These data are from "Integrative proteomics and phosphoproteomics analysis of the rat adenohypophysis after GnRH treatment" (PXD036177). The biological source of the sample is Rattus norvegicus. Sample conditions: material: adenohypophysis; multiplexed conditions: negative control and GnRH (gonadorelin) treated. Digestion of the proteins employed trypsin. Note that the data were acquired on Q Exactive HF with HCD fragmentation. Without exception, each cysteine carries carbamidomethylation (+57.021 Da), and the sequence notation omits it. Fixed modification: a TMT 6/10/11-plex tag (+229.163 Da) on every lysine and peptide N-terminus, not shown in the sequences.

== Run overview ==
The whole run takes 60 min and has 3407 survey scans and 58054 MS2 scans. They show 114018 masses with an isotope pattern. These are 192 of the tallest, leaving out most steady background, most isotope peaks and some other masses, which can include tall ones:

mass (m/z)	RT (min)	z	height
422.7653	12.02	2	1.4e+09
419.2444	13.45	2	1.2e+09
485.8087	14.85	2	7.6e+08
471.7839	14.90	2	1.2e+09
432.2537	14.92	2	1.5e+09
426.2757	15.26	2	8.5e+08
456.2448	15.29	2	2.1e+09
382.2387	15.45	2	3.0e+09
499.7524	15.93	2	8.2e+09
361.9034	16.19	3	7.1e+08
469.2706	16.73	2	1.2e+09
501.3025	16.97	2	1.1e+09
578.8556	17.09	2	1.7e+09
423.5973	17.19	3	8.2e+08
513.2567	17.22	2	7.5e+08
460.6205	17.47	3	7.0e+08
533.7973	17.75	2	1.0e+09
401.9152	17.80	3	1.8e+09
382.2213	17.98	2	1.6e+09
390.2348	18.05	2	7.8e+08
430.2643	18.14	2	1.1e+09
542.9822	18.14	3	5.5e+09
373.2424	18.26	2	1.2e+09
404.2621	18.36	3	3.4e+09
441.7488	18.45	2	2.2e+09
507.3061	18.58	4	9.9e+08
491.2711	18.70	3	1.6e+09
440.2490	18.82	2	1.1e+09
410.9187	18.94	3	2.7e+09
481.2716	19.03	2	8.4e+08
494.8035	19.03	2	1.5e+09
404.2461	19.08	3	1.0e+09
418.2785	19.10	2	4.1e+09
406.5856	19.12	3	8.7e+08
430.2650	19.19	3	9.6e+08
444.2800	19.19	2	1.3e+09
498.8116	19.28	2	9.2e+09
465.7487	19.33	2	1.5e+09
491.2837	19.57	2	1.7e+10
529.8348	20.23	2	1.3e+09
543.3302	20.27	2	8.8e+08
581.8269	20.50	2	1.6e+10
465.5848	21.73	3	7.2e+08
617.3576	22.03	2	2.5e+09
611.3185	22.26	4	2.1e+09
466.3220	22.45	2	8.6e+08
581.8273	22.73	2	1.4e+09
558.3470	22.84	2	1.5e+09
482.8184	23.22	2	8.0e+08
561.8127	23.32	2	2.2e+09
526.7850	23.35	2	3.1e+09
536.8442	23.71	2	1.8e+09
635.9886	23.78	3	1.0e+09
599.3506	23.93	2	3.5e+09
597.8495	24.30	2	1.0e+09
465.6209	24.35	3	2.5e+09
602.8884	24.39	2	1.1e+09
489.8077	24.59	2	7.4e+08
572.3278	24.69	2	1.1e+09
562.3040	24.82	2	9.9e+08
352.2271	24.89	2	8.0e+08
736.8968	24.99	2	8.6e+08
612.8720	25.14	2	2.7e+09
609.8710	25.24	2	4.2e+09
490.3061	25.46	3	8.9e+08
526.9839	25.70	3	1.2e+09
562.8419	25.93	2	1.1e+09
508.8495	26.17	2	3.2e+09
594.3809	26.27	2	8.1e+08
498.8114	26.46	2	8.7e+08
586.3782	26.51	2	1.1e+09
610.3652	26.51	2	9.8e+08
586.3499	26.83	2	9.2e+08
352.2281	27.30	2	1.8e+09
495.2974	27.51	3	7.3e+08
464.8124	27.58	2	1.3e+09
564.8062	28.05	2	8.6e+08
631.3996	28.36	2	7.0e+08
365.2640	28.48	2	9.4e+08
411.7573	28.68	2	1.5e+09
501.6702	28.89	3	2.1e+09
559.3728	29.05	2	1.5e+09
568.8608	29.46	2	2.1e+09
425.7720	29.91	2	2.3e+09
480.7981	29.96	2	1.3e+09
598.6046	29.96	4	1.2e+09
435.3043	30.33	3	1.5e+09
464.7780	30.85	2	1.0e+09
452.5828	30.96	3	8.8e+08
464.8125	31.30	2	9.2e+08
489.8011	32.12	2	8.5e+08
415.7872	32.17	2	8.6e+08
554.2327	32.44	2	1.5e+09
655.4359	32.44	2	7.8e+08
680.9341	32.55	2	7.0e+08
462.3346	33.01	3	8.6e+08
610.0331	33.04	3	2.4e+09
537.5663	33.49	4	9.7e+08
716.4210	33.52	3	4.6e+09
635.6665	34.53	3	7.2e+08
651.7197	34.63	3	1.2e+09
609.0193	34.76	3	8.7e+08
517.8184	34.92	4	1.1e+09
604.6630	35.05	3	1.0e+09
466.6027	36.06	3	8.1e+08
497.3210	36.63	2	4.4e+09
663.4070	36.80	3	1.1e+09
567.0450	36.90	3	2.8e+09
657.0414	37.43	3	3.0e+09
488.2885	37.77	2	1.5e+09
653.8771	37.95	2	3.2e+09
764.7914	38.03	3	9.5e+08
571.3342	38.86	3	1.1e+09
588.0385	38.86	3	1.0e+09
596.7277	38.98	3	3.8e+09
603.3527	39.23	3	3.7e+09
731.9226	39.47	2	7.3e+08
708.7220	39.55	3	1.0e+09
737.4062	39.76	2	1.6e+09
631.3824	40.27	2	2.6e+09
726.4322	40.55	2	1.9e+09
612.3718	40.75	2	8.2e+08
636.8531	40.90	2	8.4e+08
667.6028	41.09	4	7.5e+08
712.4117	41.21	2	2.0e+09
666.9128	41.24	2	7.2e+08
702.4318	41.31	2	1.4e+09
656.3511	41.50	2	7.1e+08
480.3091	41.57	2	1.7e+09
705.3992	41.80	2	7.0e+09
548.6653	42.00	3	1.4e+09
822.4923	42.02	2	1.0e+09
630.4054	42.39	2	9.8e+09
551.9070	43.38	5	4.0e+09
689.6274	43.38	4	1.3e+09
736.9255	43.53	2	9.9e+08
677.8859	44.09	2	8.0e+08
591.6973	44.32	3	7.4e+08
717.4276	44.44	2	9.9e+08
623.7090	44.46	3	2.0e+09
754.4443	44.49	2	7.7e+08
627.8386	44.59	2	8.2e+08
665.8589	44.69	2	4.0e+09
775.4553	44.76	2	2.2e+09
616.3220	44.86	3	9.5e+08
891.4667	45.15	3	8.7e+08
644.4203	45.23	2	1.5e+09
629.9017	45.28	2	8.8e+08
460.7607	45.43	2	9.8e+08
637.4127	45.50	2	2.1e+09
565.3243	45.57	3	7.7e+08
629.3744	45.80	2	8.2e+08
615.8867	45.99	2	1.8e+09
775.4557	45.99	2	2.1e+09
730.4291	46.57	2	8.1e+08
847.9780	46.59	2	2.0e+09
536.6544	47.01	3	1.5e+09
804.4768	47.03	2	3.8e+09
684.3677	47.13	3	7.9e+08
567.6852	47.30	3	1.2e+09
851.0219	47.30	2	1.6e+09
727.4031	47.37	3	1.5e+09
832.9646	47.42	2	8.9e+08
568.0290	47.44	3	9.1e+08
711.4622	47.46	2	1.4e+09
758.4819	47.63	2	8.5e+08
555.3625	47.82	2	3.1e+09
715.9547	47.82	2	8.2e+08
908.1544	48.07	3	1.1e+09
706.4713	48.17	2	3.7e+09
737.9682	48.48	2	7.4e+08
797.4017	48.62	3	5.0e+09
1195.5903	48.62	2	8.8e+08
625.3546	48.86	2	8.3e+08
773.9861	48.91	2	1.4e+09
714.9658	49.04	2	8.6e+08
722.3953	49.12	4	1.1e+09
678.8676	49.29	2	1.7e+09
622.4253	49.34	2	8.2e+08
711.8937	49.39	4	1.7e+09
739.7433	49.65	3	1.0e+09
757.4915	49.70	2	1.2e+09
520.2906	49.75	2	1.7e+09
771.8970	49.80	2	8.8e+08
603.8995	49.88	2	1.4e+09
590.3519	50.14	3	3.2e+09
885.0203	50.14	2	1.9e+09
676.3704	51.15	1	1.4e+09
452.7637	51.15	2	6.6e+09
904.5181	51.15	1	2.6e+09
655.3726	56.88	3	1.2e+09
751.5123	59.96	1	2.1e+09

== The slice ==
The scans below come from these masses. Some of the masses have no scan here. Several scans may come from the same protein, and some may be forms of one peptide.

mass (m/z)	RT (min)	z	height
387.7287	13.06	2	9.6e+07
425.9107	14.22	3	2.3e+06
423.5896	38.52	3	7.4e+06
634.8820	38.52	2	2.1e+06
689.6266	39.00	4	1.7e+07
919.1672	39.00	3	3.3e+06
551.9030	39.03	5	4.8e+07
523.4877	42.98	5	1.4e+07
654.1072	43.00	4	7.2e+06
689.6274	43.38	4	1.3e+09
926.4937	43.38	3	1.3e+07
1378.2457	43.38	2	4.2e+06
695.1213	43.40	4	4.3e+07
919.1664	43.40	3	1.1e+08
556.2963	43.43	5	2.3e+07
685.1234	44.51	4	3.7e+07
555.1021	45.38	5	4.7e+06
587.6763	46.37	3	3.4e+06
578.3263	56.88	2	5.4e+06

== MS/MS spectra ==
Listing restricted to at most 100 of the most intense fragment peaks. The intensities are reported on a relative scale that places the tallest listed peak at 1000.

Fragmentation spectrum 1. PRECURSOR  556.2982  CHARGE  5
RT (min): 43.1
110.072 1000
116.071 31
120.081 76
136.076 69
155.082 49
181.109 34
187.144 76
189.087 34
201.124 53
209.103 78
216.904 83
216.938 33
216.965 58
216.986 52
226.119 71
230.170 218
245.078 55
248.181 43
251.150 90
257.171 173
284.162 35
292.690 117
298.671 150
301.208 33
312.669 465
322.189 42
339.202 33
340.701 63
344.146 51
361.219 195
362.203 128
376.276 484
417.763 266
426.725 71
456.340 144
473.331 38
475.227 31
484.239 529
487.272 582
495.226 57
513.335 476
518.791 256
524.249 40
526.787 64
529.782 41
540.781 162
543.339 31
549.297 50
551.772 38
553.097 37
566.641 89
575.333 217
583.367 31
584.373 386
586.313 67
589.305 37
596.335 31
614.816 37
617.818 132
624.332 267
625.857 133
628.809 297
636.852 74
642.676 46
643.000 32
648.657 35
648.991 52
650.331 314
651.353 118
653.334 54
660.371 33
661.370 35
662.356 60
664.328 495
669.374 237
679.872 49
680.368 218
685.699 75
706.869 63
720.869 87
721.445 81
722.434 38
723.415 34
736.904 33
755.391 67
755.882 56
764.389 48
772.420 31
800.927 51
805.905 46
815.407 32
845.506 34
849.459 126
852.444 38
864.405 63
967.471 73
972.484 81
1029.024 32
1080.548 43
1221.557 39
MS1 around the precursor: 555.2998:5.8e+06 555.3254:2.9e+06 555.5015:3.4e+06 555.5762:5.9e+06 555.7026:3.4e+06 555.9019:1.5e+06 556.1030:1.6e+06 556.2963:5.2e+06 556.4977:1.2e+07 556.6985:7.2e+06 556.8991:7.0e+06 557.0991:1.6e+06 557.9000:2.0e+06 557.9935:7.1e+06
Peak assignments: no assignments
Peptide: unidentified

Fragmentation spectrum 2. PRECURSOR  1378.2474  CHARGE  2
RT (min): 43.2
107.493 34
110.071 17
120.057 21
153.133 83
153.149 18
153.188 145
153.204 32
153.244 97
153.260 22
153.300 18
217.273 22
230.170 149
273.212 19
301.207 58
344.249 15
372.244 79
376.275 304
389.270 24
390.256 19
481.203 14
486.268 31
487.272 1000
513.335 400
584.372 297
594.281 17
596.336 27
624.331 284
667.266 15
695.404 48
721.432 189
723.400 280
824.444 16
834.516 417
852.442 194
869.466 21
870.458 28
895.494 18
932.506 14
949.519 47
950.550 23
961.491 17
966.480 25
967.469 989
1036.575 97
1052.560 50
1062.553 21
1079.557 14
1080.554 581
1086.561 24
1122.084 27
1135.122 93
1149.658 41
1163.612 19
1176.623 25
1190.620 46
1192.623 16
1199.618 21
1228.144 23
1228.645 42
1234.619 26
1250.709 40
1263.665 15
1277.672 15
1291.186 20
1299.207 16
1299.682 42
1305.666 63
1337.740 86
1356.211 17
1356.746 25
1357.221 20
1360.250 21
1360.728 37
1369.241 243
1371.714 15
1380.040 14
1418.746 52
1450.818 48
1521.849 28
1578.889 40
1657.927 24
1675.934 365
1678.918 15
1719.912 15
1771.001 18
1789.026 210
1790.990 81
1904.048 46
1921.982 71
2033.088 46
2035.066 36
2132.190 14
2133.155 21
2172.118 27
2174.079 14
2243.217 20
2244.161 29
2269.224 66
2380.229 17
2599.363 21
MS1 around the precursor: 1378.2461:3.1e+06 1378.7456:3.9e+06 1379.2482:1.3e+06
Peak assignments: 376.275 y(1), 513.335 y(2), 584.372 y(3), 721.432 y(4), 834.516 y(5), 1036.575 y(7), 1149.658 y(8), 1250.709 y(9), 1337.740 y(10), 1450.818 y(11), 1521.849 y(12), 1578.889 y(13), 1675.934 y(14), 1789.026 y(15), 1904.048 y(16), 2033.088 y(17), 2269.224 y(19), 1135.122 y(19)^2, 1192.623 y(20)^2, 1228.144 y(21)^2, 301.207 b(1), 372.244 b(2), 487.272 b(3), 624.331 b(4), 723.400 b(5), 852.442 b(6), 967.469 b(7), 1080.554 b(8), 1234.619 b(10), 1305.666 b(11), 1418.746 b(12), 1719.912 b(15), 1921.982 b(17), 961.491 b(17)^2, 2035.066 b(18), 2172.118 b(19), 1086.561 b(19)^2, 1122.084 b(20)^2, 2380.229 b(21), 1190.620 b(21)^2, 1657.927 y(14)-18, 1771.001 y(15)-18, 273.212 a(1), 344.249 a(2), 596.336 a(4), 695.404 a(5), 824.444 a(6), 1052.560 a(8), 1277.672 a(11), 1369.241 precursor-18^2, 481.203 DHVE internal, 110.071 immonium H, 230.170 tag ion, 1228.645 y(21)^2 13C
Peptide: AADHVEDLPGALSTLSDLHAHK
Probability: 99%
Protein: Hemoglobin subunit alpha-1/2 (Hba1, P01946) (or a close relative)

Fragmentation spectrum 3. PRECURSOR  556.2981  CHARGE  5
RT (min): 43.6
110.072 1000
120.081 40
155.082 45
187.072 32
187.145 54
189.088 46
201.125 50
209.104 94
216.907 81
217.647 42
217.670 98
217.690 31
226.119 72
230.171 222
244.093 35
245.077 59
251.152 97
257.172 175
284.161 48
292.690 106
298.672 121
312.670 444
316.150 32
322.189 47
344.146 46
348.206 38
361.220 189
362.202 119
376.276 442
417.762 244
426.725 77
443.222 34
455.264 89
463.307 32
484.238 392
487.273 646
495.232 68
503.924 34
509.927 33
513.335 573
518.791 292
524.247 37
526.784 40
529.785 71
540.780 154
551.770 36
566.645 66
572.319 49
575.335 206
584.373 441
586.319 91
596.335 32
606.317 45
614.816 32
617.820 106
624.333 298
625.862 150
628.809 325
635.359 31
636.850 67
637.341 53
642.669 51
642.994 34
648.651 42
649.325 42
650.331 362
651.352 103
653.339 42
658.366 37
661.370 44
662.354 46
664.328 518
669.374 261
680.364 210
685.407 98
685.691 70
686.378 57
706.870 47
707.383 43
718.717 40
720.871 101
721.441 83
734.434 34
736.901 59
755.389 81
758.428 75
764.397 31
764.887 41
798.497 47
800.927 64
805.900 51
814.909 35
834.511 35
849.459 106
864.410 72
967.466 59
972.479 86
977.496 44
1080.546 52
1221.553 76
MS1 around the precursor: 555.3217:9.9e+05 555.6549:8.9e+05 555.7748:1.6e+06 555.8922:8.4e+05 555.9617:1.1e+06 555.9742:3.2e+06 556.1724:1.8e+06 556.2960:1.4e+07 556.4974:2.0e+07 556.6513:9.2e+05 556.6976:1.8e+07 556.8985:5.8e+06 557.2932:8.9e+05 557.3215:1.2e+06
Peak assignments: no assignments
Peptide: unknown

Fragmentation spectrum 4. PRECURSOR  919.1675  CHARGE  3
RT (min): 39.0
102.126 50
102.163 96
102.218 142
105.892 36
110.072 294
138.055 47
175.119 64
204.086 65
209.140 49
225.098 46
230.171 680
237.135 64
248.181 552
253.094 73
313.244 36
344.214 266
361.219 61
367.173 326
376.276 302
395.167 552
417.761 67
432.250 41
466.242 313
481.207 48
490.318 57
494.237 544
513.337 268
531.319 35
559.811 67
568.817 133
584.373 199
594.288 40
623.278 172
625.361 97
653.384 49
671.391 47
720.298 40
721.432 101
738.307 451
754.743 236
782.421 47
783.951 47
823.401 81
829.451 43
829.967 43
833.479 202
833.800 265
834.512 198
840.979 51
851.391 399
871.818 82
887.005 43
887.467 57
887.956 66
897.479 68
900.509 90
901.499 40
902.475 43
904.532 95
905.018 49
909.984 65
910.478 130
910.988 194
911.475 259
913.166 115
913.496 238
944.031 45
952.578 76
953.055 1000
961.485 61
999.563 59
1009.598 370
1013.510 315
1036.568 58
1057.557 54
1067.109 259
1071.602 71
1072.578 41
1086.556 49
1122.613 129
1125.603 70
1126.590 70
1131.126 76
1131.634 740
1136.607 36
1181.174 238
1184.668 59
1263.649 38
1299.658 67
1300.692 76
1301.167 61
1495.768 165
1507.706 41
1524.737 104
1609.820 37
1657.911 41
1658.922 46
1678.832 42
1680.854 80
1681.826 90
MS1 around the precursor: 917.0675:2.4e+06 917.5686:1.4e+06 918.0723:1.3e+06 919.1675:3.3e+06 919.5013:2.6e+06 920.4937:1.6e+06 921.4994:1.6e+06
Same neutral mass as scan 2, in a different charge state, but 4 min earlier. Shared peaks include scan 2's b(17)^2, b(19)^2, y(1), y(2), y(3), y(4), y(5) and y(7).
Peak assignments: 376.276 y(1), 513.337 y(2), 584.373 y(3), 721.432 y(4), 361.219 y(4)^2, 834.512 y(5), 417.761 y(5)^2, 1036.568 y(7), 961.485 b(17)^2, 1086.556 b(19)^2, 1131.634 y(8)-18, 1657.911 y(14)-18, 1658.922 y(14)-17, 829.451 y(14)-18^2, 829.967 y(14)-17^2, 944.031 y(16)-17^2, 1057.557 y(18)-18^2, 1126.590 y(19)-17^2, 913.166 precursor-18^3, 913.496 precursor-17^3, 481.207 DHVE internal, 110.072 immonium H, 230.171 tag ion
Peptide: AADHVEDLPGALSTLSDLHAHK
Probability: 90%
Protein: Hemoglobin subunit alpha-1/2 (Hba1, P01946) (or a close relative)

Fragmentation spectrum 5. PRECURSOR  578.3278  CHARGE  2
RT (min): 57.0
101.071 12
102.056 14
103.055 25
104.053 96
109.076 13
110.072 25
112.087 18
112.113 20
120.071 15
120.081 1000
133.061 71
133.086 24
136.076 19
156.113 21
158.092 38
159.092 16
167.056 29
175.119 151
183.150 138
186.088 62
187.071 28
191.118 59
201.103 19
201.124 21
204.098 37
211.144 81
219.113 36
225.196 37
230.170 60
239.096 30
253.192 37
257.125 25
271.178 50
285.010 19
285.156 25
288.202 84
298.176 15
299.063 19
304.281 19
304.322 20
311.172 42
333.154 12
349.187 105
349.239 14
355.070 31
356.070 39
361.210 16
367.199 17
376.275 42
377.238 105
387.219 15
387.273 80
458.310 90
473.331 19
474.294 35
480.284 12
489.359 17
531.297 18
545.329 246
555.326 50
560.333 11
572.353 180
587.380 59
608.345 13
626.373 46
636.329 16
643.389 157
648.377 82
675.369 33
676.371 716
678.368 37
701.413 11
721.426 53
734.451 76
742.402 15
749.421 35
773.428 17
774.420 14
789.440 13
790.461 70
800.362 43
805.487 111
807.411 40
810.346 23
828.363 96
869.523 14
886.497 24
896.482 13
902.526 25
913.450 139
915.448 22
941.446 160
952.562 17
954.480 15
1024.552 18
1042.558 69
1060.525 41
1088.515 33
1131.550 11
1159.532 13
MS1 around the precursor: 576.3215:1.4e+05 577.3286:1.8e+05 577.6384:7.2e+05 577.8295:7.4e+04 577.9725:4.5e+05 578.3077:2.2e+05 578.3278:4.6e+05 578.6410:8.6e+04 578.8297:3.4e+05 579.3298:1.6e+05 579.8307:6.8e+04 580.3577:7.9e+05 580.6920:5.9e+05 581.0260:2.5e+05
Peak assignments: 133.061 y(1), 204.098 y(2), 361.210 b(1), 474.294 b(2), 587.380 b(3), 734.451 b(4), 805.487 b(5), 952.562 b(6), 186.088 y(2)-18, 187.071 y(2)-17, 333.154 y(3)-18, 104.053 immonium M, 120.081 immonium F, 230.170 tag ion
Peptide: MLLFAFAN
Probability: 85%
Protein: Large ribosomal subunit protein mL37 (Mrpl37, Q6AXT0)

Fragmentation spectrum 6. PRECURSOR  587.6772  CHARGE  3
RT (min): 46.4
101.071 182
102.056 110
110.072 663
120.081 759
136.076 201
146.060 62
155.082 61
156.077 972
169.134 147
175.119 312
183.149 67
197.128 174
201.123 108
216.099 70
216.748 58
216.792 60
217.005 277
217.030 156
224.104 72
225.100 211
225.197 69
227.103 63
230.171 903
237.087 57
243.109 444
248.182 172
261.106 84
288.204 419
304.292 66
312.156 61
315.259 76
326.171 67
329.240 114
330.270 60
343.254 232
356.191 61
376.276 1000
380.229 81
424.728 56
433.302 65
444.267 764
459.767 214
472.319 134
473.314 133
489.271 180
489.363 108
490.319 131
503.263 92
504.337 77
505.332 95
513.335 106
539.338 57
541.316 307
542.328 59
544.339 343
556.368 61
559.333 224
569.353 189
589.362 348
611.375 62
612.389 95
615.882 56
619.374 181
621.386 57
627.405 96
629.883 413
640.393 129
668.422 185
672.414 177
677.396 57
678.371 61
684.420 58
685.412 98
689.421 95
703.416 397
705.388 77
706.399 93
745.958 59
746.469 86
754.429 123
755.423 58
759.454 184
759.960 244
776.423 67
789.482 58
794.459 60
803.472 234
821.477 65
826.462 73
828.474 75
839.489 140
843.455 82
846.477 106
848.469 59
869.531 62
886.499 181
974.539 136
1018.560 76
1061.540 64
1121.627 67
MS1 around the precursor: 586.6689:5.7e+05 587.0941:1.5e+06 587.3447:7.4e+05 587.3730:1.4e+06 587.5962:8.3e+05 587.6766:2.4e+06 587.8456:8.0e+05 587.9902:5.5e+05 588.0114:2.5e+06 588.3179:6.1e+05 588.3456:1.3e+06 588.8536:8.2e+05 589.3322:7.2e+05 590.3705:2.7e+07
Peak assignments: 156.077 y(1), 243.109 y(2), 356.191 y(3), 503.263 y(4), 1121.627 y(7), 329.240 b(1), 444.267 b(2), 541.316 b(3), 640.393 b(4), 754.429 b(5), 629.883 b(7)^2, 703.416 b(8)^2, 759.960 b(9)^2, 803.472 b(10)^2, 225.100 y(2)-18, 794.459 b(10)-18^2, 612.389 a(4), 312.156 DPV internal, 619.374 NFK internal, 110.072 immonium H, 120.081 immonium F, 230.171 tag ion
Peptide: VDPVNFKFLSH
Probability: 99%
Protein: Hemoglobin subunit alpha-1/2 (Hba1, P01946) (or a close relative)

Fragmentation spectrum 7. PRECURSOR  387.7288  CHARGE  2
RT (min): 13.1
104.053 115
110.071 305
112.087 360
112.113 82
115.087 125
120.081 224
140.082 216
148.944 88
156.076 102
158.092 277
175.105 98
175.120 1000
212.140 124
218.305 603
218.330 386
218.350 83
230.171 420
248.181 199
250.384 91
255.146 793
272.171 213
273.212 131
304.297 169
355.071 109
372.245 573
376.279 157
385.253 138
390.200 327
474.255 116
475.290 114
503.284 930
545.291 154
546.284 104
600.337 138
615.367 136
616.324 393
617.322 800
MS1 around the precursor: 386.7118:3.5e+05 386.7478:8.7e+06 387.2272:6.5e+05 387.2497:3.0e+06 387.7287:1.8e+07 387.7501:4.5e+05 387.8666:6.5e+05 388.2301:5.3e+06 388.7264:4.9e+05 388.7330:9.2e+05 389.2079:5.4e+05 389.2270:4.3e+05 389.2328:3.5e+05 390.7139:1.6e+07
Peak assignments: no assignments
Peptide: none found

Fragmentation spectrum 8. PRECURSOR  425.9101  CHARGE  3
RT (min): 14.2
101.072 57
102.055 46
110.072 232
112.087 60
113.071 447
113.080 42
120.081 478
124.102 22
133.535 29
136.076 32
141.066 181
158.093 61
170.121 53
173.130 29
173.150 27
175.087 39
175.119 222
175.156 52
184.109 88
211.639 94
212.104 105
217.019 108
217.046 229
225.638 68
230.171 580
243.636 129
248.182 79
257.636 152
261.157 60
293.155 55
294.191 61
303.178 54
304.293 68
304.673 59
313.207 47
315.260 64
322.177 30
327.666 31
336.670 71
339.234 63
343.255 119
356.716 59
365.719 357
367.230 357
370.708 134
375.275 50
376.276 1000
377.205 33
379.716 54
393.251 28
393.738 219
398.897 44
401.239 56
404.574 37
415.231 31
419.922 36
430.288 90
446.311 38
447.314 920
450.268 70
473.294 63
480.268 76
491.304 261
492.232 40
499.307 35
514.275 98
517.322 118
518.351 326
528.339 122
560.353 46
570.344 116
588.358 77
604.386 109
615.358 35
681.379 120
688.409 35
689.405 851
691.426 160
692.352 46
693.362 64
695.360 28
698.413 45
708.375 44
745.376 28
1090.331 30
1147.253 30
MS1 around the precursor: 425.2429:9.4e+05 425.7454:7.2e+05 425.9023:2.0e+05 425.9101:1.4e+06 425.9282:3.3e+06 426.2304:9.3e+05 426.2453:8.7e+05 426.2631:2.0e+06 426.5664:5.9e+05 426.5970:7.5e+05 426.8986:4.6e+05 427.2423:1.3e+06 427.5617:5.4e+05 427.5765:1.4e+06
Peak assignments: 376.276 y(1), 491.304 y(2), 604.386 y(3), 691.426 y(4), 450.268 y(6)^2, 377.205 b(1), 257.636 b(2)^2, 293.155 b(3)^2, 336.670 b(4)^2, 473.294 y(2)-18, 327.666 b(4)-18^2, 404.574 precursor-64^3, 110.072 immonium H, 230.171 tag ion
Peptide: M[Oxidation]HASLDK
Probability: 99%
Protein: Hemoglobin subunit alpha-1/2 (Hba1, P01946) (or a close relative)

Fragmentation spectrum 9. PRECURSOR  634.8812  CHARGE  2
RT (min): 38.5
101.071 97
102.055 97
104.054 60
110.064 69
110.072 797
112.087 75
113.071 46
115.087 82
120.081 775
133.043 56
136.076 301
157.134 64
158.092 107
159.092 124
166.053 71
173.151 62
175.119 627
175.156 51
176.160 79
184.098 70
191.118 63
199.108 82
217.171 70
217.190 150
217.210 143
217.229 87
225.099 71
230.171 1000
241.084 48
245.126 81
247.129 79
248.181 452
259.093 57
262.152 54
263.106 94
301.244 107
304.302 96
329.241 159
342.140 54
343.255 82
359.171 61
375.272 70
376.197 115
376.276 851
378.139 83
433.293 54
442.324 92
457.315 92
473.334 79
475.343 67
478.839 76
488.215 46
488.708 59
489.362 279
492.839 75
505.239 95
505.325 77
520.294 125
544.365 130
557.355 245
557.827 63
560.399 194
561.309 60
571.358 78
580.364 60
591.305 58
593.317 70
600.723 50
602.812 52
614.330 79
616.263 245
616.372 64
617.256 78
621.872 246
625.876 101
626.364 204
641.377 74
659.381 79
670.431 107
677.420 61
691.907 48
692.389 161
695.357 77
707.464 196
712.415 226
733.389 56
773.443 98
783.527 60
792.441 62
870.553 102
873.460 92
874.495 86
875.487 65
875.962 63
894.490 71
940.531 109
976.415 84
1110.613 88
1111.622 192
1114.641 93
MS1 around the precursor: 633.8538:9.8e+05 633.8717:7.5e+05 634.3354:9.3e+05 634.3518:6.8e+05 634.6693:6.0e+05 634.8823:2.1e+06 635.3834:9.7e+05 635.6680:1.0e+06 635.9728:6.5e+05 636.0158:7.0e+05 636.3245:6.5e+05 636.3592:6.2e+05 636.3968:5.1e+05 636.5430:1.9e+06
Peak assignments: 175.119 y(1), 262.152 y(2), 712.415 y(6), 940.531 y(8), 329.241 b(1), 442.324 b(2), 557.355 b(3), 670.431 b(4), 783.527 b(5), 870.553 b(6), 158.092 y(1)-17, 245.126 y(2)-17, 301.244 a(1), 625.876 precursor-18^2, 626.364 precursor-17^2, 110.072 immonium H, 112.087 immonium R-17, 230.171 tag ion
Peptide: VLDIISHSR
Probability: 99%
Protein: Large ribosomal subunit protein mL37 (Mrpl37, Q6AXT0)

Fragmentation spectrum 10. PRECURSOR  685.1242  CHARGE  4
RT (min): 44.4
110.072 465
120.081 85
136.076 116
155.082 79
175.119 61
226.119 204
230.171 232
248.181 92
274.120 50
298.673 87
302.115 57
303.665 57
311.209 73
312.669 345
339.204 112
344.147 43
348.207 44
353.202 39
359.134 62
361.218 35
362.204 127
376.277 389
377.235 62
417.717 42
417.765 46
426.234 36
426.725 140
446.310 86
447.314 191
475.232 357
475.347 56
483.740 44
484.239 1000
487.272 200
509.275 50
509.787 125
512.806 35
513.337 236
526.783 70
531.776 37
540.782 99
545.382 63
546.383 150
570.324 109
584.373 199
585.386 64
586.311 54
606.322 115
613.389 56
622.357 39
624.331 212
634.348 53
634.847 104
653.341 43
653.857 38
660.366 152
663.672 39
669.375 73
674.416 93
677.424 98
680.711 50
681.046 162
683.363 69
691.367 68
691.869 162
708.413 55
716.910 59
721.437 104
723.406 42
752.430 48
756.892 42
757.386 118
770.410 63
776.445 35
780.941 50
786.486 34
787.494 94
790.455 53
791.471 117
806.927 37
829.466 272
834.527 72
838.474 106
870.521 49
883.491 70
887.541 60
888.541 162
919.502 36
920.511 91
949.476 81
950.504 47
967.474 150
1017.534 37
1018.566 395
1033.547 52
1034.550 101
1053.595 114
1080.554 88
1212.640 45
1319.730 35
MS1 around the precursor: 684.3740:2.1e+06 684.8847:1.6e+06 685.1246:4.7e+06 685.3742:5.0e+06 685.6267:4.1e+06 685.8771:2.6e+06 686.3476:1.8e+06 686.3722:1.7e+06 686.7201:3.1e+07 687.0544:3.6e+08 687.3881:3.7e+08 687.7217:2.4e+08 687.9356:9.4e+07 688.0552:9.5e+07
Peak assignments: 376.277 y(1), 513.337 y(2), 584.373 y(3), 721.437 y(4), 361.218 y(4)^2, 417.765 y(5)^2, 1018.566 y(7), 509.787 y(7)^2, 1319.730 y(10), 660.366 y(10)^2, 716.910 y(11)^2, 752.430 y(12)^2, 780.941 y(13)^2, 829.466 y(14)^2, 487.272 b(3), 624.331 b(4), 312.669 b(4)^2, 723.406 b(5), 362.204 b(5)^2, 426.725 b(6)^2, 967.474 b(7), 484.239 b(7)^2, 1080.554 b(8), 540.782 b(8)^2, 653.341 b(11)^2, 606.322 b(4)-18, 303.665 b(4)-18^2, 353.202 b(5)-18^2, 417.717 b(6)-18^2, 475.232 b(7)-18^2, 531.776 b(8)-18^2, 155.082 PG internal, 226.119 PGA internal, 339.204 LPGA internal, 344.147 VED internal, 426.234 PGALS internal, 110.072 immonium H, 230.171 tag ion
Peptide: AADHVEDLPGALSTLS[Dehydrated]DLHAHK
Probability: 50%
Not ruled out: AADHVEDLPGALSTLSD[Dehydrated]LHAHK - 40%
Same sequence; the site is what is uncertain.
Protein: Hemoglobin subunit alpha-1/2 (Hba1, P01946) (or a close relative)

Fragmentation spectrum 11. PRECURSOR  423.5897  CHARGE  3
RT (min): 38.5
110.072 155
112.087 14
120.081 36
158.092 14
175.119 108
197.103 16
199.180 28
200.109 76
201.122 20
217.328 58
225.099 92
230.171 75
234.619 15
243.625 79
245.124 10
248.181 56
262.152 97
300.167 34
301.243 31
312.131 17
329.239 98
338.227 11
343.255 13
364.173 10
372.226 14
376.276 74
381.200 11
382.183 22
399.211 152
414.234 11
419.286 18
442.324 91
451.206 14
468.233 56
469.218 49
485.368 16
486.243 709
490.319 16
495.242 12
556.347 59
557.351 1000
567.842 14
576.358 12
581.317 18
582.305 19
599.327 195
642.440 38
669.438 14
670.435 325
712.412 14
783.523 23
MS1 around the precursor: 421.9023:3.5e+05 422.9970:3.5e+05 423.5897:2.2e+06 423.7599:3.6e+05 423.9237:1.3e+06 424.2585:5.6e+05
Same neutral mass as scan 9, in a different charge state and at about the same time. Recurring here: that scan's b(1), b(2), b(3), b(4), b(5), y(1), y(2) and y(6).
Peak assignments: 175.119 y(1), 262.152 y(2), 399.211 y(3), 200.109 y(3)^2, 486.243 y(4), 243.625 y(4)^2, 599.327 y(5), 300.167 y(5)^2, 712.412 y(6), 329.239 b(1), 442.324 b(2), 557.351 b(3), 670.435 b(4), 783.523 b(5), 158.092 y(1)-17, 245.124 y(2)-17, 381.200 y(3)-18, 382.183 y(3)-17, 468.233 y(4)-18, 469.218 y(4)-17, 234.619 y(4)-18^2, 581.317 y(5)-18, 582.305 y(5)-17, 301.243 a(1), 642.440 a(4), 197.103 SH-28 internal, 201.122 IS internal, 225.099 SH internal, 312.131 SHS internal, 110.072 immonium H, 112.087 immonium R-17, 230.171 tag ion
Peptide: VLDIISHSR
Probability: 99%
Protein: Large ribosomal subunit protein mL37 (Mrpl37, Q6AXT0)

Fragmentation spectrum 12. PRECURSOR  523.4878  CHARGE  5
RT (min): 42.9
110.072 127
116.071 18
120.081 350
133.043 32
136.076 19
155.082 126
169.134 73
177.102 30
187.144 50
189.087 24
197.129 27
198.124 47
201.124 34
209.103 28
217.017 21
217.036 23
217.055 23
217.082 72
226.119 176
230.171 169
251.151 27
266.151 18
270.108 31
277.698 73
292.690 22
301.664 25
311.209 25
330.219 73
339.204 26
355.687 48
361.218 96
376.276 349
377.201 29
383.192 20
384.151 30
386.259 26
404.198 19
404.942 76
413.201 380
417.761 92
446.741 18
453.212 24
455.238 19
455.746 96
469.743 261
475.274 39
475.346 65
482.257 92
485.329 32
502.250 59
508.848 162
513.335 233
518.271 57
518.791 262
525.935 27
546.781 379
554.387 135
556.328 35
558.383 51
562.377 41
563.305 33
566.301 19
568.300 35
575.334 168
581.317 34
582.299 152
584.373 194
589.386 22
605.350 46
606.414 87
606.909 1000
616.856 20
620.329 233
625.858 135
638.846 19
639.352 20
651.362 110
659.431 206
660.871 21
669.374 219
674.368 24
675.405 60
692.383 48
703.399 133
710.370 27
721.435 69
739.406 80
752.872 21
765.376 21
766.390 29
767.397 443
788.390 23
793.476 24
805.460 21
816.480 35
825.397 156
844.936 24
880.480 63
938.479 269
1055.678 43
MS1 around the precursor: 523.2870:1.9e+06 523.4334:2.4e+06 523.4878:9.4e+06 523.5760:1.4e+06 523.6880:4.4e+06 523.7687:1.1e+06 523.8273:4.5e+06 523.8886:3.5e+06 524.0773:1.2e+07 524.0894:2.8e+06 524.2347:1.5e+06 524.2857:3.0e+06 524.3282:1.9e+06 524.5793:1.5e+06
Relative to scan 2, this peptide measures about 142.08 Da lighter. Shared peaks include that scan's y(1), y(2), y(3) and y(4). Shifted by that mass: that scan's b(4) to 482.257 (b(2) here), b(6) to 710.370 (b(4) here), b(7) to 825.397 (b(5) here), b(8) to 938.479 (b(6) here).
Peak assignments: 376.276 y(1), 513.335 y(2), 584.373 y(3), 292.690 y(3)^2, 721.435 y(4), 361.218 y(4)^2, 417.761 y(5)^2, 475.274 y(6)^2, 518.791 y(7)^2, 575.334 y(8)^2, 625.858 y(9)^2, 669.374 y(10)^2, 482.257 b(2), 710.370 b(4), 355.687 b(4)^2, 825.397 b(5), 413.201 b(5)^2, 938.479 b(6), 469.743 b(6)^2, 518.271 b(7)^2, 546.781 b(8)^2, 582.299 b(9)^2, 638.846 b(10)^2, 616.856 y(9)-18^2, 404.198 b(5)-18^2, 155.082 PG internal, 189.087 ST internal, 201.124 LS internal, 209.103 HA internal, 226.119 PGA internal, 251.151 LH internal, 339.204 LPGA internal, 383.192 DLPG internal, 453.212 SDLH internal, 110.072 immonium H, 230.171 tag ion, 639.352 b(10)^2 13C
Peptide: DHVEDLPGALSTLSDLHAHK
Probability: 99%
Protein: Hemoglobin subunit alpha-1/2 (Hba1, P01946) (or a close relative)

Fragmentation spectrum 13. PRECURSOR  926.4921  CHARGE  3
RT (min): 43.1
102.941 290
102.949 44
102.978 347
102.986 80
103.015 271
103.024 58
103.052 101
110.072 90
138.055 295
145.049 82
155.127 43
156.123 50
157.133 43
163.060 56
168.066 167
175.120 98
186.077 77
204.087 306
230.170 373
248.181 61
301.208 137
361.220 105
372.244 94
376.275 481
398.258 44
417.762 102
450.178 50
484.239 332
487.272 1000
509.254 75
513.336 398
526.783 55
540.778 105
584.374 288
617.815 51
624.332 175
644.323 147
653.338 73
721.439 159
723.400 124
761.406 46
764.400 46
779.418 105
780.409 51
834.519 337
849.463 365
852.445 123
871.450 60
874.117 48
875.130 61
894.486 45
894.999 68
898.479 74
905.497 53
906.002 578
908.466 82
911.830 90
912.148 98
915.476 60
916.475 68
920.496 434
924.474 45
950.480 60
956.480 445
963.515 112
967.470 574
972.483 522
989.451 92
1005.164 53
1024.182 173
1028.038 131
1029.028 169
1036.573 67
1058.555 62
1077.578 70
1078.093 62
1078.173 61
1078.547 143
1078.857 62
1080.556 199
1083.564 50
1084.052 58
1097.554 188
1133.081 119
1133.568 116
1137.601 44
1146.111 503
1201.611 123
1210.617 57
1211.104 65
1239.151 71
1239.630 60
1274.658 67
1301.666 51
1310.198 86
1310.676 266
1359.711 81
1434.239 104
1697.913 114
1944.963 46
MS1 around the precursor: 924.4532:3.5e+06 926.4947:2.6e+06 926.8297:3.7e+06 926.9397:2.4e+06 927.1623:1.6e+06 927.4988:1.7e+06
Relative to scan 4, this peptide measures about 21.97 Da heavier. Shared peaks include that scan's y(1), y(2), y(3), y(4), y(4)^2, y(5) and y(5)^2. Moved by the same mass, divided by the ion's charge: that scan's b(17)^2 to 972.483, b(19)^2 to 1097.554, y(7) to 1058.555.
Peak assignments: 376.275 y(1), 513.336 y(2), 584.374 y(3), 721.439 y(4), 361.220 y(4)^2, 834.519 y(5), 417.762 y(5)^2, 1058.555 y(7), 1359.711 y(10), 1697.913 y(14), 849.463 y(14)^2, 906.002 y(15)^2, 963.515 y(16)^2, 1028.038 y(17)^2, 1077.578 y(18)^2, 1146.111 y(19)^2, 764.400 y(19)^3, 1239.151 y(21)^2, 301.208 b(1), 372.244 b(2), 487.272 b(3), 624.332 b(4), 723.400 b(5), 852.445 b(6), 967.470 b(7), 484.239 b(7)^2, 1080.556 b(8), 540.778 b(8)^2, 617.815 b(10)^2, 653.338 b(11)^2, 972.483 b(17)^2, 1029.028 b(18)^2, 1097.554 b(19)^2, 1133.081 b(20)^2, 1201.611 b(21)^2, 1137.601 y(19)-17^2, 644.323 b(11)-18^2, 920.496 precursor-18^3, 110.072 immonium H, 230.170 tag ion
Peptide: AADHVEDLPGALSTLSDLHAHK + a sodium ion in place of a proton (+21.982 Da) (site open)
Probability: 90%
Protein: Hemoglobin subunit alpha-1/2 (Hba1, P01946) (or a close relative)

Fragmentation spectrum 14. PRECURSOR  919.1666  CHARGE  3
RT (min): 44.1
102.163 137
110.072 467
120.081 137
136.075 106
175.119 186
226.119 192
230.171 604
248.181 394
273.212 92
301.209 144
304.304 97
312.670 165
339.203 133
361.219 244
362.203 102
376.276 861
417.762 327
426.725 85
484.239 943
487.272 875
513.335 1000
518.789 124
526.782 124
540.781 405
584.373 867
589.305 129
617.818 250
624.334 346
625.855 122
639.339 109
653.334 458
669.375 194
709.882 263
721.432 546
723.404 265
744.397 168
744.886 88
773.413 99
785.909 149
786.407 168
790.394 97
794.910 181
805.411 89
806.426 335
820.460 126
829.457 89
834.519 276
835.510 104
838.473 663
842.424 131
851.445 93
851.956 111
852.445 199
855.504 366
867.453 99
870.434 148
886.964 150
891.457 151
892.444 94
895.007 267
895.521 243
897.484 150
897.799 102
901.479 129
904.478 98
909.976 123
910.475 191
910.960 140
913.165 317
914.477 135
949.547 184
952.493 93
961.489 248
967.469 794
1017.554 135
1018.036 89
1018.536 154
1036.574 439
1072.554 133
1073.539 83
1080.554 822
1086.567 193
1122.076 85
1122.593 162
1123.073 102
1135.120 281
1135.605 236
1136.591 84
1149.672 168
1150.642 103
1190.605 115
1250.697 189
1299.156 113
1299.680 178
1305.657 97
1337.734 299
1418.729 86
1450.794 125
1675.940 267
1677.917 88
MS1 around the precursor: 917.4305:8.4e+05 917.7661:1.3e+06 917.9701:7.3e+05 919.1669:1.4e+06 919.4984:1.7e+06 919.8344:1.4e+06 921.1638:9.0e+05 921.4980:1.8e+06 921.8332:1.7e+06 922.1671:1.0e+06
The same neutral mass as scan 2, at another charge. Shared peaks include scan 2's y(4), y(5), y(7), y(8), y(9), y(10), y(14) and y(19)^2.
Peak assignments: 376.276 y(1), 513.335 y(2), 584.373 y(3), 721.432 y(4), 361.219 y(4)^2, 834.519 y(5), 417.762 y(5)^2, 949.547 y(6), 1036.574 y(7), 518.789 y(7)^2, 1149.672 y(8), 1250.697 y(9), 625.855 y(9)^2, 1337.734 y(10), 669.375 y(10)^2, 1675.940 y(14), 838.473 y(14)^2, 895.007 y(15)^2, 1135.120 y(19)^2, 301.209 b(1), 487.272 b(3), 624.334 b(4), 312.670 b(4)^2, 723.404 b(5), 362.203 b(5)^2, 852.445 b(6), 426.725 b(6)^2, 967.469 b(7), 484.239 b(7)^2, 1080.554 b(8), 540.781 b(8)^2, 589.305 b(9)^2, 617.818 b(10)^2, 1305.657 b(11), 653.334 b(11)^2, 1418.729 b(12), 709.882 b(12)^2, 961.489 b(17)^2, 1018.036 b(18)^2, 1086.567 b(19)^2, 1122.076 b(20)^2, 1190.605 b(21)^2, 829.457 y(14)-18^2, 744.397 b(13)-18^2, 794.910 b(14)-18^2, 851.445 b(15)-18^2, 952.493 b(17)-18^2, 273.212 a(1), 913.165 precursor-18^3, 226.119 PGA internal, 339.203 LPGA internal, 110.072 immonium H, 230.171 tag ion, 1018.536 b(18)^2 13C
Peptide: AADHVEDLPGALSTLSDLHAHK
Probability: 99%
Protein: Hemoglobin subunit alpha-1/2 (Hba1, P01946) (or a close relative)

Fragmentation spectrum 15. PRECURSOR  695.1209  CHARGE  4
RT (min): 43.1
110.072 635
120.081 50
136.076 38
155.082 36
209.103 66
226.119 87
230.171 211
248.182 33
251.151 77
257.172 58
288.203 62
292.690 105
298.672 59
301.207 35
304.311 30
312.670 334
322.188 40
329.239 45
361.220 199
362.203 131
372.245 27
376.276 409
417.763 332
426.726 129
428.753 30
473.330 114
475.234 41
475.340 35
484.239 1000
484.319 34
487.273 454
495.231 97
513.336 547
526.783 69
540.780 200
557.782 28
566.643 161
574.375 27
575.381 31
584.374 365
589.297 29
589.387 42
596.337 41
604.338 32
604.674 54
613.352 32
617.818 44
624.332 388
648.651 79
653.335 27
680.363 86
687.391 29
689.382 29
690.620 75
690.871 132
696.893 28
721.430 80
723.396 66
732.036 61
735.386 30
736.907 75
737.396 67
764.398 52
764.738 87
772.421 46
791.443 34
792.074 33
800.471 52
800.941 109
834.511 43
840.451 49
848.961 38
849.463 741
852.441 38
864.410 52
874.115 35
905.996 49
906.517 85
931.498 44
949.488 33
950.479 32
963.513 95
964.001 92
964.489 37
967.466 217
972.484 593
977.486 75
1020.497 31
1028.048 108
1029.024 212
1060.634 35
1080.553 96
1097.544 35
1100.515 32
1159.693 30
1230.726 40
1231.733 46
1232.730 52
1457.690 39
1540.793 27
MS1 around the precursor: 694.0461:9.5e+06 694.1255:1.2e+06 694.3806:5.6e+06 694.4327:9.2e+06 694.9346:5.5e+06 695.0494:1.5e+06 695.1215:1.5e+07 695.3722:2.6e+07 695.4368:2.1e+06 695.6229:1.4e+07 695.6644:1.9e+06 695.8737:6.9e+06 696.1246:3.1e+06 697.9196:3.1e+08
Same neutral mass as scan 13, in a different charge state and at about the same time. Shared peaks include scan 13's y(4)^2, y(5), y(5)^2, y(14)^2, y(15)^2, y(16)^2, y(17)^2 and y(19)^3.
Peak assignments: 376.276 y(1), 513.336 y(2), 257.172 y(2)^2, 584.374 y(3), 292.690 y(3)^2, 721.430 y(4), 361.220 y(4)^2, 834.511 y(5), 417.763 y(5)^2, 680.363 y(10)^2, 736.907 y(11)^2, 772.421 y(12)^2, 800.941 y(13)^2, 849.463 y(14)^2, 566.643 y(14)^3, 905.996 y(15)^2, 604.338 y(15)^3, 963.513 y(16)^2, 1028.048 y(17)^2, 764.398 y(19)^3, 301.207 b(1), 372.245 b(2), 487.273 b(3), 624.332 b(4), 312.670 b(4)^2, 723.396 b(5), 362.203 b(5)^2, 852.441 b(6), 426.726 b(6)^2, 967.466 b(7), 484.239 b(7)^2, 1080.553 b(8), 540.780 b(8)^2, 617.818 b(10)^2, 653.335 b(11)^2, 972.484 b(17)^2, 1029.024 b(18)^2, 1097.544 b(19)^2, 732.036 b(19)^3, 840.451 y(14)-18^2, 475.234 b(7)-18^2, 596.337 a(4), 690.620 precursor-18^4, 690.871 precursor-17^4, 155.082 PG internal, 209.103 HA internal, 226.119 PGA internal, 251.151 LH internal, 322.188 LHA internal, 110.072 immonium H, 230.171 tag ion, 604.674 y(15)^3 13C, 764.738 y(19)^3 13C
Peptide: AADHVEDLPGALSTLSDLHAHK plus a sodium ion in place of a proton (+21.982 Da), site not determined
Probability: 90%
Protein: Hemoglobin subunit alpha-1/2 (Hba1, P01946) (or a close relative)

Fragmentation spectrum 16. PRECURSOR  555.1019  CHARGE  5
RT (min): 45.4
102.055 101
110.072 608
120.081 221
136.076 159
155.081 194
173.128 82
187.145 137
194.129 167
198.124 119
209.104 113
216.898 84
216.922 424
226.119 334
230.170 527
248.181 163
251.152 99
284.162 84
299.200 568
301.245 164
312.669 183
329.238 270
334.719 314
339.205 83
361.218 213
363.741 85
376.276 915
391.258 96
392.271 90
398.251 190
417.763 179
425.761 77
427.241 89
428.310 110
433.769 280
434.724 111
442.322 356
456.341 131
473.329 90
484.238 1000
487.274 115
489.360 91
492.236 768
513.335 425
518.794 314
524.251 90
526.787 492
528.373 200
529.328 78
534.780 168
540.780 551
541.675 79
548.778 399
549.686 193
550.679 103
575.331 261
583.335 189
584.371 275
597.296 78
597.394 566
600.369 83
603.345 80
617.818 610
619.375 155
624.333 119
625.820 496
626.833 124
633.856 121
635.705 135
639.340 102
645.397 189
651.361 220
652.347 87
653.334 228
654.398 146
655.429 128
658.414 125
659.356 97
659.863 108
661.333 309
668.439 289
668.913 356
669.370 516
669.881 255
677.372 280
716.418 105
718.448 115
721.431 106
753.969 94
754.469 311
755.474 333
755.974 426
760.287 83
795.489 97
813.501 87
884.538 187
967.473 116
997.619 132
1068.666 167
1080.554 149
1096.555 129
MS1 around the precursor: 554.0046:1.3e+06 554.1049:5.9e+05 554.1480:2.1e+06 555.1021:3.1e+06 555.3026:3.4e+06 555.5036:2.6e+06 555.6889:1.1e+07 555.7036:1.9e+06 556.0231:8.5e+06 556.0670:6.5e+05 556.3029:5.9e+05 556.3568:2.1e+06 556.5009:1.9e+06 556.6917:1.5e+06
Peak assignments: 376.276 y(1), 513.335 y(2), 584.371 y(3), 721.431 y(4), 361.218 y(4)^2, 417.763 y(5)^2, 518.794 y(7)^2, 575.331 y(8)^2, 669.370 y(10)^2, 487.274 b(3), 624.333 b(4), 312.669 b(4)^2, 967.473 b(7), 484.238 b(7)^2, 1080.554 b(8), 540.780 b(8)^2, 597.296 b(9)^2, 625.820 b(10)^2, 661.333 b(11)^2, 284.162 LP[Oxidation]G internal, 102.055 immonium E, 110.072 immonium H, 230.170 tag ion
Peptide: AADHVEDLP[Oxidation]GALSTLSDLHAHK
Probability: 40%
Protein: Hemoglobin subunit alpha-1/2 (Hba1, P01946) (or a close relative), if the peptide is right

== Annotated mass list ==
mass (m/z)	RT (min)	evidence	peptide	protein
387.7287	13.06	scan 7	unassigned	-
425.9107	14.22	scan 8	M[Oxidation]HASLDK	Hba1 (or a close relative)
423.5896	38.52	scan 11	VLDIISHSR	Mrpl37
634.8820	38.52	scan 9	VLDIISHSR	Mrpl37
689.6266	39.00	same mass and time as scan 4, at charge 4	AADHVEDLPGALSTLSDLHAHK	Hba1 (or a close relative)
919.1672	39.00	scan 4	AADHVEDLPGALSTLSDLHAHK	Hba1 (or a close relative)
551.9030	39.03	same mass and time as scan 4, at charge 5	AADHVEDLPGALSTLSDLHAHK	Hba1 (or a close relative)
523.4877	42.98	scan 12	DHVEDLPGALSTLSDLHAHK	Hba1 (or a close relative)
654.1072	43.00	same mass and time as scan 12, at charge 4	DHVEDLPGALSTLSDLHAHK	Hba1 (or a close relative)
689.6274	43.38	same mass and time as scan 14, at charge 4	AADHVEDLPGALSTLSDLHAHK	Hba1 (or a close relative)
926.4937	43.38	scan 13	AADHVEDLPGALSTLSDLHAHK and a sodium ion in place of a proton (+21.982 Da), position not fixed by the fragments	Hba1 (or a close relative)
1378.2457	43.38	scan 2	AADHVEDLPGALSTLSDLHAHK	Hba1 (or a close relative)
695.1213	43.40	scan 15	AADHVEDLPGALSTLSDLHAHK with a sodium ion in place of a proton (+21.982 Da); the site is not settled	Hba1 (or a close relative)
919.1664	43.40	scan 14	AADHVEDLPGALSTLSDLHAHK	Hba1 (or a close relative)
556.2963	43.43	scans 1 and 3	unassigned	-
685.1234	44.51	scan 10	AADHVEDLPGALSTLS[Dehydrated]DLHAHK (site uncertain)	Hba1 (or a close relative)
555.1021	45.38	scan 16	AADHVEDLP[Oxidation]GALSTLSDLHAHK (only a guess)	Hba1 (or a close relative), if the peptide is right
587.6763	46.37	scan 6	VDPVNFKFLSH	Hba1 (or a close relative)
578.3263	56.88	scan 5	MLLFAFAN	Mrpl37

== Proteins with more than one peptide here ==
- Scans 2, 4, 6, 8, 10, 12, 13, 14 and 15: 4 peptides of Hemoglobin subunit alpha-1/2 (Hba1, P01946). These scans cover residues 70-91, 94-104 and 122-128 of its 142 residues. Scan 16 may belong here too.
- Scans 5, 9 and 11: 2 peptides of Large ribosomal subunit protein mL37 (Mrpl37, Q6AXT0). These scans cover residues 154-162 and 313-320 of its 423 residues.